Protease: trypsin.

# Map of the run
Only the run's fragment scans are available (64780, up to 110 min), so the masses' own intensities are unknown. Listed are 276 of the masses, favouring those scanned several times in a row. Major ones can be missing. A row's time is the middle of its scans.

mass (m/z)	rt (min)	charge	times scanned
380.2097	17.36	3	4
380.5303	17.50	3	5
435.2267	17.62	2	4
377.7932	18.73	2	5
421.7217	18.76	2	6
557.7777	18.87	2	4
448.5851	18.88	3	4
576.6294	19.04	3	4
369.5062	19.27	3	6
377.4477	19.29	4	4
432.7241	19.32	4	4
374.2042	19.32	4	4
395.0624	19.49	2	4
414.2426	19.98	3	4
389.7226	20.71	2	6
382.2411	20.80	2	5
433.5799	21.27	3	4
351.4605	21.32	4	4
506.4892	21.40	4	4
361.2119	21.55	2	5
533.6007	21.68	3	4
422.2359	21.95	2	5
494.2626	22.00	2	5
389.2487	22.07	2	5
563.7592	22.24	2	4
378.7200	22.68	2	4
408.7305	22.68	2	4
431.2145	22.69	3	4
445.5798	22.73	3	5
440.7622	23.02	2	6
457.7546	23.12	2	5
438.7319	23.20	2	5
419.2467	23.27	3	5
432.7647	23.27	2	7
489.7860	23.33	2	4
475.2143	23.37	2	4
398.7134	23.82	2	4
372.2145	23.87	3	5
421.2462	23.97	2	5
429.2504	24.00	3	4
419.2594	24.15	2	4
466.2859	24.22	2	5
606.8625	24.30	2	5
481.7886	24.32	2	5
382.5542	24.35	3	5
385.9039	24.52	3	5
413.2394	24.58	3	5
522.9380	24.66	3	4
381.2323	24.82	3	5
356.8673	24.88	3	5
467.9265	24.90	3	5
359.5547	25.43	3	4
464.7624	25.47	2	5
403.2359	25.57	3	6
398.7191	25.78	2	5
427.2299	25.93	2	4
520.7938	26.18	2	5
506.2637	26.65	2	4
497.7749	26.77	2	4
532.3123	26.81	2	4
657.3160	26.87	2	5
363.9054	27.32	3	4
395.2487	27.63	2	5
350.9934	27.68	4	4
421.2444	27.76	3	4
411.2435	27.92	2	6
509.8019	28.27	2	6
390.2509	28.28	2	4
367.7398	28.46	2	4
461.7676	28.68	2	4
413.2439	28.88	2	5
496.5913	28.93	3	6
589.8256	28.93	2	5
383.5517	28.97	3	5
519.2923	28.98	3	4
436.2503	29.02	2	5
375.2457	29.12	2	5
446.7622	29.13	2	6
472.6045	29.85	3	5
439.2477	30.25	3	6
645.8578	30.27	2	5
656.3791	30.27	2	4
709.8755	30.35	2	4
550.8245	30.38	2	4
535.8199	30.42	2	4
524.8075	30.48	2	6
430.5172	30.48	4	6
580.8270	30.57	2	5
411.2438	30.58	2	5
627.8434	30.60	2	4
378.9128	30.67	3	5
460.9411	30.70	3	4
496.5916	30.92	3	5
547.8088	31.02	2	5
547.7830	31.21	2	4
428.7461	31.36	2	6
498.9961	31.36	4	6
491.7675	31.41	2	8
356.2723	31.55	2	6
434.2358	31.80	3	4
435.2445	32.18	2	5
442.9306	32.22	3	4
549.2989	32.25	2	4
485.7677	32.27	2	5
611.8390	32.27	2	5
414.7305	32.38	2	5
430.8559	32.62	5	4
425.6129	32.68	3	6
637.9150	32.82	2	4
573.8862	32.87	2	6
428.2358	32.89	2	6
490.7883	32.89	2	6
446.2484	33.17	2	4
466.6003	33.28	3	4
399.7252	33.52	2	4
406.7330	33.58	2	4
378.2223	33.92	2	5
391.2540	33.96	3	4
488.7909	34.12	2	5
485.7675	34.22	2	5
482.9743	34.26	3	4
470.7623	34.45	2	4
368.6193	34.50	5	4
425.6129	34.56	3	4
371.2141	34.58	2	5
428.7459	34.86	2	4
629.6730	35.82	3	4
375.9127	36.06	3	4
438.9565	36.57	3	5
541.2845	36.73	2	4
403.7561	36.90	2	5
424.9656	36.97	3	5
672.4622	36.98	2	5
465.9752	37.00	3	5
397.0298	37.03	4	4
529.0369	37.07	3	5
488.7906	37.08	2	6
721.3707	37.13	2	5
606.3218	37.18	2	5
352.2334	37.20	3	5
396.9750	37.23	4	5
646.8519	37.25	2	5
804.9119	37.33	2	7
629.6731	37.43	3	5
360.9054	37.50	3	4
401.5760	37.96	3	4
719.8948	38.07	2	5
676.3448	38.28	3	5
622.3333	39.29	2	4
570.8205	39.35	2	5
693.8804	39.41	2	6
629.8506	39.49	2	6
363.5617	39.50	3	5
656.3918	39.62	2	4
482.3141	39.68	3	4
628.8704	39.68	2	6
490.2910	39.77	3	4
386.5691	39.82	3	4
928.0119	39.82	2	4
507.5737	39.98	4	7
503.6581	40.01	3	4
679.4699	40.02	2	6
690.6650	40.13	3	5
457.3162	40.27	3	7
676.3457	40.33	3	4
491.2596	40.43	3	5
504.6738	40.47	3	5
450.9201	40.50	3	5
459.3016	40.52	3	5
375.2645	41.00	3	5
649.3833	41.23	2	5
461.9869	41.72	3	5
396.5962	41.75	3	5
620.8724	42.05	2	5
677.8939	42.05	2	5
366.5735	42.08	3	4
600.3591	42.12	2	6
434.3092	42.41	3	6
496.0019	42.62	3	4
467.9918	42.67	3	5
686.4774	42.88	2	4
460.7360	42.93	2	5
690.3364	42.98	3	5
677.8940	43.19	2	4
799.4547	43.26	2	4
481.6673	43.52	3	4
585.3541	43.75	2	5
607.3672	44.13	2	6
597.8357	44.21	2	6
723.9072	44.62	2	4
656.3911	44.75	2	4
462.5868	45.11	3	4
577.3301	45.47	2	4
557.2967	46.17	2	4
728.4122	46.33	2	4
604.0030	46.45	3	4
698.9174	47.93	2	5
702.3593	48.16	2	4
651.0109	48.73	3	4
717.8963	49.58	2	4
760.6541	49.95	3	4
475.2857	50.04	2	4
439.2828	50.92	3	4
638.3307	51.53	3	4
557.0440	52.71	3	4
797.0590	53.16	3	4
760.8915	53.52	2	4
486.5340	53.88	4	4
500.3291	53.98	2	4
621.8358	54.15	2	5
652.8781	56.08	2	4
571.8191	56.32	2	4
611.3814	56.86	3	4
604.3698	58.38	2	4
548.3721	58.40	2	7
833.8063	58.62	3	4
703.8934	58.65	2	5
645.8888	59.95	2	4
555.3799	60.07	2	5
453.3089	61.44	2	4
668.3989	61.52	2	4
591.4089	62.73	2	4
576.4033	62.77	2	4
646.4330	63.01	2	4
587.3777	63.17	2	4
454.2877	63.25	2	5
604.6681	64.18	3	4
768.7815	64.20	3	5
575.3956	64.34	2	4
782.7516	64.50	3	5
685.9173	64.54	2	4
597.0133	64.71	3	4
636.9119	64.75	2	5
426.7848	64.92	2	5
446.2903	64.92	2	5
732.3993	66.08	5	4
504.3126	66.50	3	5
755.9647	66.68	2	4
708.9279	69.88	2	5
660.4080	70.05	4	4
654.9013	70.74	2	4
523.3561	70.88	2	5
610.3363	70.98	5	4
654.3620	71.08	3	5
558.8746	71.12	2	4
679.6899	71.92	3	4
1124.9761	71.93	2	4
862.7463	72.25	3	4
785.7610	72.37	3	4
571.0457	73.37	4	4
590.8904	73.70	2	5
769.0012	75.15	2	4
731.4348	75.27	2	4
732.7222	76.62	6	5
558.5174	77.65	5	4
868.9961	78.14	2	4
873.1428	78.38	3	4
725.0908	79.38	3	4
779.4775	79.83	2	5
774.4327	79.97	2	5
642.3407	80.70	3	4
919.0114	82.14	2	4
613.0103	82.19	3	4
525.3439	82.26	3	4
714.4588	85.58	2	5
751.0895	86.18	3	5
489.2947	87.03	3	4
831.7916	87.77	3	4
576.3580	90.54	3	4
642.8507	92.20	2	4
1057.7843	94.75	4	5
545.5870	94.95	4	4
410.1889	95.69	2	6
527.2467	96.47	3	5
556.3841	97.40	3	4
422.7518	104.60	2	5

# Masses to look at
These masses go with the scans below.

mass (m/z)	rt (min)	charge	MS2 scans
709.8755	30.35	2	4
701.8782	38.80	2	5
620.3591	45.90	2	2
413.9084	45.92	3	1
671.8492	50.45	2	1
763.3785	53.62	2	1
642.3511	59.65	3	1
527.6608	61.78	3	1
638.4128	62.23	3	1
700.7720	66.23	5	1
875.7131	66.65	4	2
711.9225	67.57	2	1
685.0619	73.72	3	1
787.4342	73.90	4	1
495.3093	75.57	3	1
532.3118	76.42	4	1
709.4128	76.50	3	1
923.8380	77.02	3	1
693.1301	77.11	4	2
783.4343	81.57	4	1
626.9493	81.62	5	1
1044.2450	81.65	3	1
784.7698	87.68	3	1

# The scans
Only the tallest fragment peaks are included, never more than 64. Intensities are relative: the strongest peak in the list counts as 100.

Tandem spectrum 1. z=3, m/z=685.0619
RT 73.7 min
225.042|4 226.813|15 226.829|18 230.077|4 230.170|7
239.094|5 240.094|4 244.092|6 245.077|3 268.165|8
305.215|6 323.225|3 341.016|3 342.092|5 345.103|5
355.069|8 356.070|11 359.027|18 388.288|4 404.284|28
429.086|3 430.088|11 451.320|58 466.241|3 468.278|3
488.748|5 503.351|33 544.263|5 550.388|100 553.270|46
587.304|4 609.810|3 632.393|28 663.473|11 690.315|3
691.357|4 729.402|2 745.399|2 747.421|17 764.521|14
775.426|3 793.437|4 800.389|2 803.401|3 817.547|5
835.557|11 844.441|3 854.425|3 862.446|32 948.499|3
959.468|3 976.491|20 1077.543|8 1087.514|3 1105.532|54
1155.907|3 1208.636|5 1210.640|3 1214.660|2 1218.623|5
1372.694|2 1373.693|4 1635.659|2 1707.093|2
Rank 1: [TMTpro]-VVEDDNEIATIVK[TMTpro]
Estimated confidence: secure, 99%
What each peak is:
y1 451.320
y2 550.388
y3 663.473
y4 764.521
y5 835.557
b1 404.284
b2 503.351
b3 632.393
b4 747.421
b5 862.446
b6 976.491
b7 1105.532
b8 1218.623
y5-H2O 817.547
b5-H2O 844.441
b6-NH3 959.468
b7-H2O 1087.514
b10-H2O 1372.694
a6 948.499
a7 1077.543
internal DN 230.077
internal NE 244.092
internal ED 245.077
internal DDN 345.103
intact tag 305.215

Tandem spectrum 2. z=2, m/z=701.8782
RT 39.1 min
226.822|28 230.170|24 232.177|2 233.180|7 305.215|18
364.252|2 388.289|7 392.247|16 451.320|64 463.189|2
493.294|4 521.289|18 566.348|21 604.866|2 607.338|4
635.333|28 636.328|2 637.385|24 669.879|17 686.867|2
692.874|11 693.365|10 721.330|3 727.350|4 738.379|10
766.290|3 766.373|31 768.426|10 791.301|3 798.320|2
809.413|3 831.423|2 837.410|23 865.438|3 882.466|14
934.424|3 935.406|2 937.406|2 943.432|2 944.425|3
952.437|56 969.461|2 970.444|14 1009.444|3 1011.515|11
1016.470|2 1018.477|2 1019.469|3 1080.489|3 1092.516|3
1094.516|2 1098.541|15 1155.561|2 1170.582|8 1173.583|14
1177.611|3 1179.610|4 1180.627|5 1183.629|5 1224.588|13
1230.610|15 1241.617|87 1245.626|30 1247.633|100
Rank 1: [TMTpro]-SENMADK[TMTpro]
Estimated confidence: secure, 99%
What each peak is:
y1 451.320
y2 566.348
y3 637.385
y4 768.426
y5 882.466
y6 1011.515
b1 392.247
b2 521.289
b3 635.333
b4 766.373
b5 837.410
b6 952.437
y5-NH3 865.438
b6-H2O 934.424
b6-NH3 935.406
a1 364.252
a2 493.294
a3 607.338
a4 738.379
a5 809.413
precursor-H2O^2 692.874
precursor-NH3^2 693.365
intact tag 305.215

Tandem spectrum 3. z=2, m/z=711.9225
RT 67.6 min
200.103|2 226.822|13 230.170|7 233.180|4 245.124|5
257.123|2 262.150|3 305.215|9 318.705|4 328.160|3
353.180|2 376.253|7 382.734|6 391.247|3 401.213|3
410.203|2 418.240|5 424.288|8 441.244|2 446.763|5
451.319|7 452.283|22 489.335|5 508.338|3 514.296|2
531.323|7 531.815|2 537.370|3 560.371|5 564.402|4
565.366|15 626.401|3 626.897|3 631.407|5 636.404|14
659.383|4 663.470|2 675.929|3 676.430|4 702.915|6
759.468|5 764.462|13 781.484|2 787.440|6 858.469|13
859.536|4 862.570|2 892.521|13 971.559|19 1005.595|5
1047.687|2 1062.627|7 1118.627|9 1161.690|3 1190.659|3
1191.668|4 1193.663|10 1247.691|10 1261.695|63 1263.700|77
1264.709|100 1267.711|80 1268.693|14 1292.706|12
Rank 1: [TMTpro]-FIAQQLGVSR
Estimated confidence: secure, 99%
What each peak is:
y2 262.150
y4 418.240
y5 531.323
y6 659.383
y7 787.440
y8 858.469
y9 971.559
b1 452.283
b2 565.366
b3 636.404
b4 764.462
b5 892.521
b6 1005.595
b7 1062.627
b8 1161.690
y2-NH3 245.124
y4-NH3 401.213
y5-NH3 514.296
a1 424.288
a2 537.370
precursor-H2O^2 702.915
internal AQQ 328.160
internal IAQQ 441.244
intact tag 305.215
Apparently also in the isolation window: [TMTpro]-ALAAQVLK[TMTpro]/2 at m/z 711.47, with y1 451.319, b2 489.335, b3 560.371, y2 564.402, b4 631.407, y3 663.470, b5 759.468, y5 862.570

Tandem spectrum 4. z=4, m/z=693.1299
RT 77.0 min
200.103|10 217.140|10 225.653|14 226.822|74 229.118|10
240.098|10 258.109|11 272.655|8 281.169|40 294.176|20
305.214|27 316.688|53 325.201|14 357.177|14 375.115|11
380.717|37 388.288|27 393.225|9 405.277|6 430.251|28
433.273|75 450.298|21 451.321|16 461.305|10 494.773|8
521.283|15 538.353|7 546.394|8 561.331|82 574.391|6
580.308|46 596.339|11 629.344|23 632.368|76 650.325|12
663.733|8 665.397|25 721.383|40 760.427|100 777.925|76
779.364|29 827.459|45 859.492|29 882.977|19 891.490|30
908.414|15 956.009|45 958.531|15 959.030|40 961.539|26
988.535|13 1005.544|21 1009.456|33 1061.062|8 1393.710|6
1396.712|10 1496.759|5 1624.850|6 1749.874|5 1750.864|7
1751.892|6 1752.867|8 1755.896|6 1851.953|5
Rank 1: [TMTpro]-QQAQVEQVLK[TMTpro]TEEEQFAR
Estimated confidence: secure, 99%
What each peak is:
y3 393.225
y4 521.283
y5 650.325
y6 779.364
y7 908.414
y8 1009.456
y9^2 721.383
y10^2 777.925
y11^2 827.459
y12^2 891.490
y13^2 956.009
y14^2 1005.544
b1 433.273
b2 561.331
b3 632.368
b4 760.427
b5 859.492
b6 988.535
y12-NH3^2 882.977
y15-NH3^2 1061.062
a1 405.277
internal QA 200.103
internal VE 229.118
internal EQ-H2O 240.098
internal EQ 258.109
internal QVE 357.177
internal LK[TMTpro] 546.394
intact tag 305.214

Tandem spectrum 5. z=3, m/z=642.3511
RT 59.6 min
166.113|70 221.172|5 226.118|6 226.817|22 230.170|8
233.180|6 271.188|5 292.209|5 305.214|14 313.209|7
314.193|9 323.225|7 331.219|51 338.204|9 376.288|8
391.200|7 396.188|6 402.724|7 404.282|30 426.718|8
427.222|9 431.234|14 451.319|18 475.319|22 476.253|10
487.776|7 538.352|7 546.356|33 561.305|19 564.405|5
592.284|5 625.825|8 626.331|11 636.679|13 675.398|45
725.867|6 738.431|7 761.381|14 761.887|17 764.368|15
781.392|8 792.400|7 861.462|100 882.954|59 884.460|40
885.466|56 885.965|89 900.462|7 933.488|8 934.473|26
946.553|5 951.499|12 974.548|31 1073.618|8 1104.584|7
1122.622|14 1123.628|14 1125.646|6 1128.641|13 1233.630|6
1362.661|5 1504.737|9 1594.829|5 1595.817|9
Rank 1: [TMTpro]-VAAEEGIVATAYDRR
Estimated confidence: secure, 99%
What each peak is:
y2 331.219
y2^2 166.113
y6 781.392
y6^2 391.200
y7^2 426.718
y8 951.499
y8^2 476.253
y10^2 561.305
y11^2 625.825
y13^2 725.867
y14^2 761.381
b1 404.282
b2 475.319
b3 546.356
b4 675.398
b6 861.462
b7 974.548
b8 1073.618
b13 1594.829
y2-H2O 313.209
y2-NH3 314.193
y4-NH3 592.284
y6-NH3 764.368
y8-H2O 933.488
y8-NH3 934.473
y10-NH3 1104.584
y11-NH3 1233.630
y12-NH3 1362.661
y14-NH3 1504.737
a1 376.288
a7 946.553
precursor-NH3^3 636.679
intact tag 305.214
y7^2 M+1 427.222
y11^2 M+1 626.331
y14^2 M+1 761.887

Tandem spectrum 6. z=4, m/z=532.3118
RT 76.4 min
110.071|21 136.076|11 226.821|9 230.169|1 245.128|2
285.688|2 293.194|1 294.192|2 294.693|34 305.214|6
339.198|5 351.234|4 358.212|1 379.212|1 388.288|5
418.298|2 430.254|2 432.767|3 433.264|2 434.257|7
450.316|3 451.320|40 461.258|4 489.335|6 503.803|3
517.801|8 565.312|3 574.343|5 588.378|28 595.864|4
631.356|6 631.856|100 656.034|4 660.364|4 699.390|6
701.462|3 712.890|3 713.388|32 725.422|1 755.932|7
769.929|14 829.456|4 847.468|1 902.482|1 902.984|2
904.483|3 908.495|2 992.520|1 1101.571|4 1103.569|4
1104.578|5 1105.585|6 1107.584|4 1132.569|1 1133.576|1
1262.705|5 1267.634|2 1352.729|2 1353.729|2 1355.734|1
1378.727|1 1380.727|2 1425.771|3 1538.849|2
Rank 1: [TMTpro]-ESRPFILDYLHK[TMTpro]
Estimated confidence: secure, 99%
What each peak is:
y1 451.320
y2 588.378
y2^2 294.693
y3 701.462
y3^2 351.234
y4^2 432.767
y9^2 725.422
b1 434.257
b3^2 339.198
b5^2 461.258
b6^2 517.801
b7^2 574.343
b8 1262.705
b8^2 631.856
b9 1425.771
b9^2 713.388
b10 1538.849
b10^2 769.929
b3-NH3 660.364
b4-NH3^2 379.212
b5-NH3 904.483
b11-H2O^2 829.456
internal PF 245.128
internal PFI 358.212
Imm-H 110.071
Imm-Y 136.076
intact tag 305.214

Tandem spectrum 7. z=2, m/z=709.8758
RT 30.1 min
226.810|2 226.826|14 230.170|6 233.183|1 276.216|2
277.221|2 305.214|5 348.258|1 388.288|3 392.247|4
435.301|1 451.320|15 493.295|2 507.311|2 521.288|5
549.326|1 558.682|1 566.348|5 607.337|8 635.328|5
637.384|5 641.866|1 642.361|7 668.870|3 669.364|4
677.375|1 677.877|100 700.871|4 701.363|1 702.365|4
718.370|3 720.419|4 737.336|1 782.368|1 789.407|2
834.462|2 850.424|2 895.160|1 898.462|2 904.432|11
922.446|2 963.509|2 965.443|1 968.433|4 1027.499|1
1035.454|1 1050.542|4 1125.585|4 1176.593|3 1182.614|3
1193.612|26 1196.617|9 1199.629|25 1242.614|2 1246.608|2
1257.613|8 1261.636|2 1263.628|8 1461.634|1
Compared with scan 2, the neutral mass is about 16.00 Da heavier. The peaks in common include that scan's b1, b2, b3, y1, y2 and y3. Moved by the same mass: scan 2's b4 to 782.368, b6 to 968.433, y5 to 898.462, y6 to 1027.499.
Rank 1: [TMTpro]-SENM[Oxidation]ADK[TMTpro]
Estimated confidence: secure, 99%
What each peak is:
y1 451.320
y2 566.348
y3 637.384
y5 898.462
y6 1027.499
b1 392.247
b2 521.288
b3 635.328
b4 782.368
b6 968.433
y2-NH3 549.326
y4-CH4SO 720.419
y5-CH4SO 834.462
y6-CH4SO 963.509
b4-CH4SO 718.370
b5-CH4SO 789.407
b6-CH4SO 904.432
a2 493.295
a3 607.337
precursor-CH4SO^2 677.877
precursor-H2O^2 700.871
precursor-NH3^2 701.363
intact tag 305.214

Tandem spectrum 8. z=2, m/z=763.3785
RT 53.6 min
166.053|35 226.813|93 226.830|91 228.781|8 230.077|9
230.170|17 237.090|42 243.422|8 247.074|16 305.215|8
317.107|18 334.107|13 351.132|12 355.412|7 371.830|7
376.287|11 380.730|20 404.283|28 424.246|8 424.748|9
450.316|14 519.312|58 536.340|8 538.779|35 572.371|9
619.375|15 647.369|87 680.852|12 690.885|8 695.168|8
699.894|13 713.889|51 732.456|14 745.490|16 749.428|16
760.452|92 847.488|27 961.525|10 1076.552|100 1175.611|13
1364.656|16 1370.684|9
Rank 1: [TMTpro]-VDQLSNDVNAM[Oxidation]
Estimated confidence: secure, 99%
What each peak is:
y1 166.053
y2 237.090
y3 351.132
b1 404.283
b2 519.312
b3 647.369
b4 760.452
b5 847.488
b6 961.525
b7 1076.552
b8 1175.611
y3-NH3 334.107
a1 376.287
a3 619.375
a4 732.456
internal ND 230.077
internal SND 317.107
intact tag 305.215

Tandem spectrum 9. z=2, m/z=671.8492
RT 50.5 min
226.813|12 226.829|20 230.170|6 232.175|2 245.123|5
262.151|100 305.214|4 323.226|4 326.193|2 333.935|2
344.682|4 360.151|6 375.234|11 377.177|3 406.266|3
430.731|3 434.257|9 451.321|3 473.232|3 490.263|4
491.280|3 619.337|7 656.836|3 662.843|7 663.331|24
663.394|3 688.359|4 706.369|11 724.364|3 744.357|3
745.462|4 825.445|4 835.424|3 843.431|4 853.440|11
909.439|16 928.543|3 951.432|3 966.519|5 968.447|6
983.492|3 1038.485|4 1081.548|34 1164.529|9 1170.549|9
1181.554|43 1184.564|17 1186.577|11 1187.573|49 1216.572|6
Rank 1: [TMTpro]-EGQSFLDSR
Estimated confidence: secure, 99%
What each peak is:
y2 262.151
y3 377.177
y4 490.263
y6 724.364
y8 909.439
b1 434.257
b2 491.280
b3 619.337
b4 706.369
b5 853.440
b6 966.519
b7 1081.548
y2-NH3 245.123
y3-NH3 360.151
y4-NH3 473.232
b4-H2O 688.359
b5-H2O 835.424
a1 406.266
a5 825.445
precursor-H2O^2 662.843
precursor-NH3^2 663.331
intact tag 305.214

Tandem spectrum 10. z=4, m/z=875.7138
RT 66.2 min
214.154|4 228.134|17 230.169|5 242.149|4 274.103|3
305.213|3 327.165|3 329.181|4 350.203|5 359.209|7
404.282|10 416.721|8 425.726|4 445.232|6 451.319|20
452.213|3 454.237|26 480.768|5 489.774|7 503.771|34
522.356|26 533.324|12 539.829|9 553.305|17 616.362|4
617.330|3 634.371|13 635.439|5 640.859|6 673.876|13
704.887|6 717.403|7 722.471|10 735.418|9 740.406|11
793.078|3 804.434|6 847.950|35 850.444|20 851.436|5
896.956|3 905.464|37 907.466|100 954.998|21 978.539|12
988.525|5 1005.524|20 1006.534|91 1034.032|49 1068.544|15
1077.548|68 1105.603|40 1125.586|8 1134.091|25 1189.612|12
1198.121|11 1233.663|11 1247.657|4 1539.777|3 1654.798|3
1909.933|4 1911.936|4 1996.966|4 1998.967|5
Rank 1: [TMTpro]-VETTDGVVQLSGTVDSQAQSDRAESIAK[TMTpro]
Estimated confidence: secure, 99%
What each peak is:
y1 451.319
y2 522.356
y3 635.439
y4 722.471
y7^2 539.829
y9^2 640.859
y10^2 704.887
y11^2 740.406
y12^2 804.434
y13^2 847.950
y14^2 905.464
y15^2 954.998
y16^2 1005.524
y17^2 1034.032
y18^2 1077.548
y19^2 1134.091
y20^2 1198.121
y21^2 1247.657
b1 404.282
b2 533.324
b3 634.371
b4 735.418
b5 850.444
b6 907.466
b7 1006.534
b8 1105.603
b9 1233.663
y14-NH3^2 896.956
y18-H2O^2 1068.544
y19-NH3^2 1125.586
y20-NH3^2 1189.612
y27-H2O^2 1539.777
b3-H2O 616.362
b4-H2O 717.403
b7-H2O 988.525
a7 978.539
internal QL-CO 214.154
internal VQ 228.134
internal QL 242.149
internal TDG 274.103
internal QLS 329.181
intact tag 305.213

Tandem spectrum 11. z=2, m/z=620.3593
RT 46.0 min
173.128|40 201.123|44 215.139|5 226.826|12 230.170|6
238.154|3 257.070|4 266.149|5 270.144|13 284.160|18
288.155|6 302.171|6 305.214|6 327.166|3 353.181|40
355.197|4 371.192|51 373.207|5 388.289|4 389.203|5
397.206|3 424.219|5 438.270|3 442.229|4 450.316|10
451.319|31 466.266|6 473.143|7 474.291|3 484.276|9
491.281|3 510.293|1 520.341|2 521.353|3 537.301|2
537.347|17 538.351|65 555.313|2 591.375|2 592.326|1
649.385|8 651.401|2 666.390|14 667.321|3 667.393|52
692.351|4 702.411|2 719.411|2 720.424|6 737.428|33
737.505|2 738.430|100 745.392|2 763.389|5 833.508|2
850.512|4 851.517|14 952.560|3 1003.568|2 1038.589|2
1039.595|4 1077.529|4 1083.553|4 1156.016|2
Rank 1: SISTIAESK[TMTpro]
Estimated confidence: secure, 99%
What each peak is:
y1 451.319
y2 538.351
y3 667.393
y4 738.430
y5 851.517
y6 952.560
y7 1039.595
b2 201.123
b3 288.155
b4 389.203
y2-H2O 520.341
y3-H2O 649.385
y4-H2O 720.424
y5-H2O 833.508
b3-H2O 270.144
b4-H2O 371.192
b5-H2O 484.276
b6-H2O 555.313
a2 173.128
internal TI 215.139
internal IST-H2O 284.160
internal IST 302.171
internal STIA 373.207
intact tag 305.214

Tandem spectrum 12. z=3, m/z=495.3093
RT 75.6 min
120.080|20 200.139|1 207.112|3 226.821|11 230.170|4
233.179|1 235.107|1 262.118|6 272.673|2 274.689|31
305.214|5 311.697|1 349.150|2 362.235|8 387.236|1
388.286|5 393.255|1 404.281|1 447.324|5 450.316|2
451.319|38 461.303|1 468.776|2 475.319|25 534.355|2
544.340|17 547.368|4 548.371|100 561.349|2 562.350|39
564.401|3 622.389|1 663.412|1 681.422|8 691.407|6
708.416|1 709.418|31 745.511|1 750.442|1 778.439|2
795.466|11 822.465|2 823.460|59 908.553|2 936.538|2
Rank 1: [TMTpro]-GISFNIPK[TMTpro]
Estimated confidence: favoured, 65%
Lower-ranked matches: [TMTpro]-GISFNLPK[TMTpro] (outside chance, 35%)
I/L variants: identical fragment masses.
What each peak is (best match):
y1 451.319
y2 548.371
y2^2 274.689
b1 362.235
b2 475.319
b3 562.350
b4 709.418
b5 823.460
b6 936.538
b3-H2O 544.340
b4-H2O 691.407
a2 447.324
a3 534.355
a4 681.422
a5 795.466
a6 908.553
internal SF-CO 207.112
internal SF 235.107
internal FN 262.118
internal SFN 349.150
Imm-F 120.080
intact tag 305.214

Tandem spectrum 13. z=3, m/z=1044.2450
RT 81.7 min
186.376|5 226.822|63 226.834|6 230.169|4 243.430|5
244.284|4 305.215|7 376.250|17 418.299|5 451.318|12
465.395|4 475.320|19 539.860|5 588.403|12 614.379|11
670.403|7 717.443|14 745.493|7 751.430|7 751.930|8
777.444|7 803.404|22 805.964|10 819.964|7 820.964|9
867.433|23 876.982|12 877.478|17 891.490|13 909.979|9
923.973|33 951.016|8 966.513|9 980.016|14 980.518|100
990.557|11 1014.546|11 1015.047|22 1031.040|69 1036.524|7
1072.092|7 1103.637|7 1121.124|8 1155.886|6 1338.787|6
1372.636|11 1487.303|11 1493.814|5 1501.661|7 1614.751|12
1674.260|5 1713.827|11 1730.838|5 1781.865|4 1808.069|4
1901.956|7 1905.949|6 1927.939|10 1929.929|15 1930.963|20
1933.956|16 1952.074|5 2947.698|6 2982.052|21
Rank 1: [TMTpro]-LK[TMTpro]EVMEYHNFQLVNYYK[TMTpro]
Estimated confidence: probable, 90%
What each peak is:
y1 451.318
y2 614.379
y3 777.444
y4 891.490
y5 990.557
y6 1103.637
b1 418.299
b4^2 539.860
b6 1338.787
b7^2 751.430
b8^2 819.964
b9^2 876.982
b11^2 1014.546
intact tag 305.215
b7^2 M+1 751.930
b9^2 M+1 877.478
b11^2 M+1 1015.047

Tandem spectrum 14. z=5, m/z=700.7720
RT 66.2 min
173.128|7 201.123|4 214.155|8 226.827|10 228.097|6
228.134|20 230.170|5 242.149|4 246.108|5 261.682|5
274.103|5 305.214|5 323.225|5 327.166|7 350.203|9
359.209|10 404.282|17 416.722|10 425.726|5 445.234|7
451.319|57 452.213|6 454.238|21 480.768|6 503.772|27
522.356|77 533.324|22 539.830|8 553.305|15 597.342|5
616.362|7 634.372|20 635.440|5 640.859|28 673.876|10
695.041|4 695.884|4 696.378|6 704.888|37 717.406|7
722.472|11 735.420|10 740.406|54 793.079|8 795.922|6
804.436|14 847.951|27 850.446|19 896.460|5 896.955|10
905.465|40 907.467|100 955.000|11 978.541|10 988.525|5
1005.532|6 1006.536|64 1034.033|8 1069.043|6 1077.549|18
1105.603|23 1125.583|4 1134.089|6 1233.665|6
Same neutral mass as scan 10, at another charge and at about the same time. The peaks in common include scan 10's y12^2, y13^2, y14^2, y15^2, y16^2, y17^2, y18^2 and y19^2.
Rank 1: [TMTpro]-VETTDGVVQLSGTVDSQAQSDRAESIAK[TMTpro]
Estimated confidence: secure, 99%
What each peak is:
y1 451.319
y2 522.356
y2^2 261.682
y3 635.440
y4 722.472
y7^2 539.830
y8^2 597.342
y9^2 640.859
y10^2 704.888
y11^2 740.406
y12^2 804.436
y13^2 847.951
y14^2 905.465
y15^2 955.000
y16^2 1005.532
y17^2 1034.033
y18^2 1077.549
y19^2 1134.089
b1 404.282
b2 533.324
b3 634.372
b4 735.420
b5 850.446
b6 907.467
b7 1006.536
b8 1105.603
b9 1233.665
y10-H2O^2 695.884
y10-NH3^2 696.378
y12-NH3^2 795.922
y14-H2O^2 896.460
y14-NH3^2 896.955
y18-NH3^2 1069.043
y19-NH3^2 1125.583
b3-H2O 616.362
b4-H2O 717.406
b7-H2O 988.525
a7 978.541
internal LS-CO 173.128
internal LS 201.123
internal QL-CO 214.155
internal SGT-H2O 228.097
internal VQ 228.134
internal QL 242.149
internal SGT 246.108
internal TDG 274.103
intact tag 305.214

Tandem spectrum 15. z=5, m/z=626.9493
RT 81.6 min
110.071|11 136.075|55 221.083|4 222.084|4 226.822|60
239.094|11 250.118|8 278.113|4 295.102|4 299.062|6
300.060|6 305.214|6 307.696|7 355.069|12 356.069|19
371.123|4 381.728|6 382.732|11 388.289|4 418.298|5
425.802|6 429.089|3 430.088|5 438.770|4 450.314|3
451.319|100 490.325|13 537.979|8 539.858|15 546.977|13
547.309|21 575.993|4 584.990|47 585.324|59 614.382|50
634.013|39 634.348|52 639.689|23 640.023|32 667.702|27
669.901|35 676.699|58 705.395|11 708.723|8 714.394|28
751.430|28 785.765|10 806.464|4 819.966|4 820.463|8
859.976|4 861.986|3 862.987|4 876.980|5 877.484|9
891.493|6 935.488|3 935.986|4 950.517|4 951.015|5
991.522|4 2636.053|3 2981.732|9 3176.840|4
The same neutral mass as scan 13, in a different charge state and at about the same time. The peaks in common include scan 13's b1, b4^2, b7^2, b8^2, b9^2, y1, y2 and y4.
Rank 1: [TMTpro]-LK[TMTpro]EVMEYHNFQLVNYYK[TMTpro]
Estimated confidence: secure, 99%
What each peak is:
y1 451.319
y2 614.382
y2^2 307.696
y4 891.493
b1 418.298
b2^2 425.802
b3^2 490.325
b4^2 539.858
b6^2 669.901
b7^2 751.430
b8^2 819.966
b8^3 546.977
b9^2 876.980
b9^3 584.990
b10^2 950.517
b10^3 634.013
b11^3 676.699
b12^3 714.394
internal NY-CO 250.118
internal NY 278.113
Imm-H 110.071
Imm-Y 136.075
intact tag 305.214
b8^3 M+1 547.309
b9^3 M+1 585.324
b10^3 M+1 634.348
b9^2 M+1 877.484
b10^2 M+1 951.015

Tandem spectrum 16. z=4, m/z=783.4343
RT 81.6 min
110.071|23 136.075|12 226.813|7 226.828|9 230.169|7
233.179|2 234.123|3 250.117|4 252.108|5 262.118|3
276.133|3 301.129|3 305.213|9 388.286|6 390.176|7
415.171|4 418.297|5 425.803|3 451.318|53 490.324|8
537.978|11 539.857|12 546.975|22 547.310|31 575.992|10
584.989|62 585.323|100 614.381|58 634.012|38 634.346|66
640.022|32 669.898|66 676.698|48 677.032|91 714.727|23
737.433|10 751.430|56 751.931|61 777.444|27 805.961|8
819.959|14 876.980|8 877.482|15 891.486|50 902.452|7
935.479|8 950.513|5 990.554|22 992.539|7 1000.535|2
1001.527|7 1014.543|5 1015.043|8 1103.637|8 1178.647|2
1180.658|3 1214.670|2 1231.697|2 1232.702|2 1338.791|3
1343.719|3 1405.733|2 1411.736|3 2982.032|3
The same neutral mass as scan 15, at another charge and at about the same time. Shared peaks include that scan's b9^2, b9^3, b10^2, b10^3, b11^3, y1, y2 and y4.
Rank 1: [TMTpro]-LK[TMTpro]EVMEYHNFQLVNYYK[TMTpro]
Estimated confidence: secure, 99%
What each peak is:
y1 451.318
y2 614.381
y3 777.444
y4 891.486
y5 990.554
y6 1103.637
y7 1231.697
b1 418.297
b2^2 425.803
b3^2 490.324
b4^2 539.857
b6 1338.791
b6^2 669.898
b7^2 751.430
b8^2 819.959
b8^3 546.975
b9^2 876.980
b9^3 584.989
b10^2 950.513
b10^3 634.012
b11^2 1014.543
b11^3 676.698
y7-NH3 1214.670
internal NF-CO 234.123
internal HN 252.108
internal NF 262.118
internal FQ 276.133
internal YH 301.129
internal NFQ 390.176
internal YHN 415.171
Imm-H 110.071
Imm-Y 136.075
intact tag 305.213
b8^3 M+1 547.310
b9^3 M+1 585.323
b10^3 M+1 634.346
b11^3 M+1 677.032
b7^2 M+1 751.931
b9^2 M+1 877.482
b11^2 M+1 1015.043
y7 M+1 1232.702

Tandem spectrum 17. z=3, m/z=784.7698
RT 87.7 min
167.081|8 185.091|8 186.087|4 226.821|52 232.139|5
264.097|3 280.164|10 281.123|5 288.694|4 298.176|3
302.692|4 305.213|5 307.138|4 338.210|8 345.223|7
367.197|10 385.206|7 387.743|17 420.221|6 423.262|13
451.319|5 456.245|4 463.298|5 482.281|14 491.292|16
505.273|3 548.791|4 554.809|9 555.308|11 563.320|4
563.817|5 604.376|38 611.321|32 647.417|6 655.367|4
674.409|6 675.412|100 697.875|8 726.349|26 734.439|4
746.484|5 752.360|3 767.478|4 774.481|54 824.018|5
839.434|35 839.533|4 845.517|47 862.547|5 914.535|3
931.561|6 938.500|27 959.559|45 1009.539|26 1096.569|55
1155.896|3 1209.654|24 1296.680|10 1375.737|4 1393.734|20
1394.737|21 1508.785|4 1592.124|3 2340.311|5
Rank 1: [TMTpro]-WLAVANPSLSAVLDEHLGR
Estimated confidence: secure, 99%
What each peak is:
y2 232.139
y3 345.223
y4 482.281
y5 611.321
y6 726.349
y7 839.434
y7^2 420.221
y8 938.500
y9 1009.539
y9^2 505.273
y10 1096.569
y10^2 548.791
y11 1209.654
y12 1296.680
y13 1393.734
b1 491.292
b2 604.376
b3 675.412
b4 774.481
b5 845.517
b6 959.559
y13-H2O 1375.737
a1 463.298
a3 647.417
a4 746.484
a6 931.561
internal PS-H2O 167.081
internal PS 185.091
internal AN 186.087
internal PSL-H2O 280.164
internal PSL 298.176
internal PSLS 385.206
internal PSLSA 456.245
internal PSLSAV 555.308
intact tag 305.213
y13 M+1 1394.737

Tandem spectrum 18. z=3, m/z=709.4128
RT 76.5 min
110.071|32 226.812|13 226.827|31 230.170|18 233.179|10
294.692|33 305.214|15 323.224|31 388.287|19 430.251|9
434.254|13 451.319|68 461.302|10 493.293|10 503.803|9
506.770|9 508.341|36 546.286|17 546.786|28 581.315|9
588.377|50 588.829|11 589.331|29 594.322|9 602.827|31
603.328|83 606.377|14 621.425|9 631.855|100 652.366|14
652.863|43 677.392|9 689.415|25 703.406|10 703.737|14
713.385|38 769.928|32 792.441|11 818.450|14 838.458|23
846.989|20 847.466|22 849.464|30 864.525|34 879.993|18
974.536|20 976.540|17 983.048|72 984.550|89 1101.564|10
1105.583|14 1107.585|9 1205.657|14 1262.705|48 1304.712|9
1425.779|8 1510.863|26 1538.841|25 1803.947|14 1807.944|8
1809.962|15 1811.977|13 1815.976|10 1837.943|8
The same neutral mass as scan 6, in a different charge state and at about the same time. Shared peaks include that scan's b8^2, b9, b9^2, b10, b10^2, y1, y2 and y2^2.
Rank 1: [TMTpro]-ESRPFILDYLHK[TMTpro]
Estimated confidence: secure, 99%
What each peak is:
y1 451.319
y2 588.377
y2^2 294.692
y4 864.525
y11^2 846.989
b1 434.254
b3 677.392
b8 1262.705
b8^2 631.855
b9 1425.779
b9^2 713.385
b10 1538.841
b10^2 769.928
b11^2 838.458
a2 493.293
a10 1510.863
precursor-H2O^3 703.406
precursor-NH3^3 703.737
Imm-H 110.071
intact tag 305.214

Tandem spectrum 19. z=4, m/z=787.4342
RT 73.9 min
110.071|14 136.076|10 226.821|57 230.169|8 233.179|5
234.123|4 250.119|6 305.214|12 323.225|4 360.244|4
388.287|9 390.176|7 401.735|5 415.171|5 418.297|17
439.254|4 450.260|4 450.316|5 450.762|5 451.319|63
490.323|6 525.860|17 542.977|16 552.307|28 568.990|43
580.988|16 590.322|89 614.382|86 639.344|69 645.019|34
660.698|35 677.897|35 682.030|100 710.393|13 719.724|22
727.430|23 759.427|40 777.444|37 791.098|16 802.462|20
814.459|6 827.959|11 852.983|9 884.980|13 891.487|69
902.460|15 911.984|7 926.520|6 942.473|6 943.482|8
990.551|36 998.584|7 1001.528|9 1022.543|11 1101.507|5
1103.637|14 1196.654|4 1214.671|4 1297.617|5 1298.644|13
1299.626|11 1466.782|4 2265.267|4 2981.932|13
Against scan 13, this peptide measures about 15.99 Da heavier. Shared peaks include scan 13's b1, y1, y2, y3, y4, y5 and y6. Shifted by that mass, divided by the ion's charge: that scan's b7^2 to 759.427, b8^2 to 827.959, b9^2 to 884.980, b11^2 to 1022.543.
Rank 1: [TMTpro]-LK[TMTpro]EVM[Oxidation]EYHNFQLVNYYK[TMTpro]
Estimated confidence: secure, 99%
What each peak is:
y1 451.319
y2 614.382
y3 777.444
y4 891.487
y5 990.551
y6 1103.637
b1 418.297
b3^2 490.323
b6^2 677.897
b7^2 759.427
b8^2 827.959
b8^3 552.307
b9^2 884.980
b9^3 590.322
b10^3 639.344
b11^2 1022.543
b11^3 682.030
b12^3 719.724
y7-NH3 1214.671
internal NFQ 390.176
internal YHN 415.171
Imm-H 110.071
Imm-Y 136.076
intact tag 305.214

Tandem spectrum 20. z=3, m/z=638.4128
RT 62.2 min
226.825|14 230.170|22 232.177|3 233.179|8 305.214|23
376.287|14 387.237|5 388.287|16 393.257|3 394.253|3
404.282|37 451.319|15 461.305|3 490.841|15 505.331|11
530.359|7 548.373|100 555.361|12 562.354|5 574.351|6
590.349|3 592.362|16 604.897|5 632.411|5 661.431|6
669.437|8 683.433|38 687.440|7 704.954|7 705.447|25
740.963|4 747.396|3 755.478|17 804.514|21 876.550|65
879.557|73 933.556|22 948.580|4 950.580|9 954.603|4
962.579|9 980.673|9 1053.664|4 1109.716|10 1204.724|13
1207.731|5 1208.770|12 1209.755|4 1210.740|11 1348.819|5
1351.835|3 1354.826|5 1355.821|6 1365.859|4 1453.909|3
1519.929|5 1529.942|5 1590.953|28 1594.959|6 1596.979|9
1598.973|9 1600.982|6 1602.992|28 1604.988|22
Rank 1: [TMTpro]-VTSLVEK[TMTpro]PK[TMTpro]
Estimated confidence: secure, 99%
What each peak is:
y1 451.319
y2 548.373
y3 980.673
y3^2 490.841
y4 1109.716
y4^2 555.361
y5^2 604.897
y7^2 704.954
y8^2 755.478
b1 404.282
b2 505.331
b3 592.362
b4 705.447
b5 804.514
b6 933.556
b7 1365.859
b7^2 683.433
y2-H2O 530.359
b3-H2O 574.351
b4-H2O 687.440
a1 376.287
precursor-H2O^3 632.411
internal EK[TMTpro] 562.354
intact tag 305.214

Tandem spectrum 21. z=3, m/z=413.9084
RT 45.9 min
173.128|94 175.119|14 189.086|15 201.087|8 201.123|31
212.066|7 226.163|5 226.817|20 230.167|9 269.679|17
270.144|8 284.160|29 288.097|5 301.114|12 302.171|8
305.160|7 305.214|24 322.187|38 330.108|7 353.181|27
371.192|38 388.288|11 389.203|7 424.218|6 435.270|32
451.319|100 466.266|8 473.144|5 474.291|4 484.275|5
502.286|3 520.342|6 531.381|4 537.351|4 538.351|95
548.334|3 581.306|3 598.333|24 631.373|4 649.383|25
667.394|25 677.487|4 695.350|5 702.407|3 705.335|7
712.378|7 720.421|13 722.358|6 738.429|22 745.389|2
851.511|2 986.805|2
Same neutral mass as scan 11, at another charge and at about the same time. Recurring here: that scan's b2, b4, y1, y2, y3, y4 and y5.
Rank 1: SISTIAESK[TMTpro]
Estimated confidence: secure, 99%
What each peak is:
y1 451.319
y1^2 226.163
y2 538.351
y2^2 269.679
y3 667.394
y4 738.429
y5 851.511
b2 201.123
b4 389.203
b5 502.286
y2-H2O 520.342
y3-H2O 649.383
y4-H2O 720.421
b3-H2O 270.144
b4-H2O 371.192
b5-H2O 484.275
a2 173.128
a5 474.291
internal ST 189.086
internal AE 201.087
internal IST-H2O 284.160
internal IST 302.171
intact tag 305.214

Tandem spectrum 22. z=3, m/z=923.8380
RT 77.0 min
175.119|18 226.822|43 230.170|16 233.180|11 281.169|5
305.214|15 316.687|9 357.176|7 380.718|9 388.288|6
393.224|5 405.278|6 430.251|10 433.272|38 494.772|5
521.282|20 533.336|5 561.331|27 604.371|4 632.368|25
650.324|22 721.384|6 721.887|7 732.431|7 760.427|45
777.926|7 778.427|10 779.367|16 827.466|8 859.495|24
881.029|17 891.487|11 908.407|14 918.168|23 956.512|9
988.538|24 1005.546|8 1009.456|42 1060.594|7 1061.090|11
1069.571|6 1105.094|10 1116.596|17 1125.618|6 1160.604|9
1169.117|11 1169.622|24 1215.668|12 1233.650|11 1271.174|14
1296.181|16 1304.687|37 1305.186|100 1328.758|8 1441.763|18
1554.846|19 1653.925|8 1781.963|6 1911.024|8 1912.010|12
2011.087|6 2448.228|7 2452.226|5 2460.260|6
The same neutral mass as scan 4, in a different charge state and at about the same time. Shared peaks include that scan's y6, y7, y8, y9^2, y10^2, y11^2, y12^2 and y14^2.
Rank 1: [TMTpro]-QQAQVEQVLK[TMTpro]TEEEQFAR
Estimated confidence: secure, 99%
What each peak is:
y1 175.119
y3 393.224
y4 521.282
y5 650.324
y6 779.367
y7 908.407
y8 1009.456
y9 1441.763
y9^2 721.384
y10 1554.846
y10^2 777.926
y11 1653.925
y11^2 827.466
y12 1781.963
y12^2 891.487
y13 1911.024
y14^2 1005.546
y15^2 1069.571
y16^2 1105.094
y17^2 1169.117
b1 433.272
b2 561.331
b3 632.368
b4 760.427
b5 859.495
b6 988.538
b7 1116.596
b8 1215.668
b9 1328.758
b10^2 881.029
b13^2 1060.594
y17-NH3^2 1160.604
a1 405.278
a2 533.336
a3 604.371
a4 732.431
precursor-NH3^3 918.168
internal QVE 357.176
intact tag 305.214
y9^2 M+1 721.887
y10^2 M+1 778.427
b13^2 M+1 1061.090
y17^2 M+1 1169.622

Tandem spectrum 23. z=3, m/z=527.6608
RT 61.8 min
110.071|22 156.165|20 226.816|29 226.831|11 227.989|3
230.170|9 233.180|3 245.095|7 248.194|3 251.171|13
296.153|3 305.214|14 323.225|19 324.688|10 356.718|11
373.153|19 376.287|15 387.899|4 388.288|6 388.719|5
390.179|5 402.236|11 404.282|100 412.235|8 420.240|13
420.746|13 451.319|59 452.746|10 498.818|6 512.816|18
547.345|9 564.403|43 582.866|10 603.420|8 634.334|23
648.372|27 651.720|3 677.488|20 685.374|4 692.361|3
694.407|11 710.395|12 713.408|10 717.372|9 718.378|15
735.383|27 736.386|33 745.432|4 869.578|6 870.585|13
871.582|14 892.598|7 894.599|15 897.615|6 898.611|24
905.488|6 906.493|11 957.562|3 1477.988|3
Rank 1: [TMTpro]-VPM[Oxidation]QQLLK[TMTpro]
Estimated confidence: secure, 99%
What each peak is:
y1 451.319
y2 564.403
y3 677.488
b1 404.282
b3 648.372
a1 376.287
internal PM[Oxidation]Q 373.153
intact tag 305.214

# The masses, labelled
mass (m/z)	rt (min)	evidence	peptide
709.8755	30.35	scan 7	[TMTpro]-SENM[Oxidation]ADK[TMTpro]
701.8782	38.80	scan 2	[TMTpro]-SENMADK[TMTpro]
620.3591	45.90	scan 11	SISTIAESK[TMTpro]
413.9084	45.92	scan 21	SISTIAESK[TMTpro]
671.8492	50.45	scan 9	[TMTpro]-EGQSFLDSR
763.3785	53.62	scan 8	[TMTpro]-VDQLSNDVNAM[Oxidation]
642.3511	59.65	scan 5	[TMTpro]-VAAEEGIVATAYDRR
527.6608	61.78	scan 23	[TMTpro]-VPM[Oxidation]QQLLK[TMTpro]
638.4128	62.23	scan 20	[TMTpro]-VTSLVEK[TMTpro]PK[TMTpro]
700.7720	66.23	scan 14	[TMTpro]-VETTDGVVQLSGTVDSQAQSDRAESIAK[TMTpro]
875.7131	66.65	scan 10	[TMTpro]-VETTDGVVQLSGTVDSQAQSDRAESIAK[TMTpro]
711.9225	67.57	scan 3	[TMTpro]-FIAQQLGVSR
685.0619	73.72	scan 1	[TMTpro]-VVEDDNEIATIVK[TMTpro]
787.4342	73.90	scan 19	[TMTpro]-LK[TMTpro]EVM[Oxidation]EYHNFQLVNYYK[TMTpro]
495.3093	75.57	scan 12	[TMTpro]-GISFNIPK[TMTpro] (I or L uncertain)
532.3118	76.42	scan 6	[TMTpro]-ESRPFILDYLHK[TMTpro]
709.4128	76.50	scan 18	[TMTpro]-ESRPFILDYLHK[TMTpro]
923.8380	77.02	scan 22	[TMTpro]-QQAQVEQVLK[TMTpro]TEEEQFAR
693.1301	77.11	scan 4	[TMTpro]-QQAQVEQVLK[TMTpro]TEEEQFAR
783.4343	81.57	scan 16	[TMTpro]-LK[TMTpro]EVMEYHNFQLVNYYK[TMTpro]
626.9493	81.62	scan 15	[TMTpro]-LK[TMTpro]EVMEYHNFQLVNYYK[TMTpro]
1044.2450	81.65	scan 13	[TMTpro]-LK[TMTpro]EVMEYHNFQLVNYYK[TMTpro]
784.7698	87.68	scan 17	[TMTpro]-WLAVANPSLSAVLDEHLGR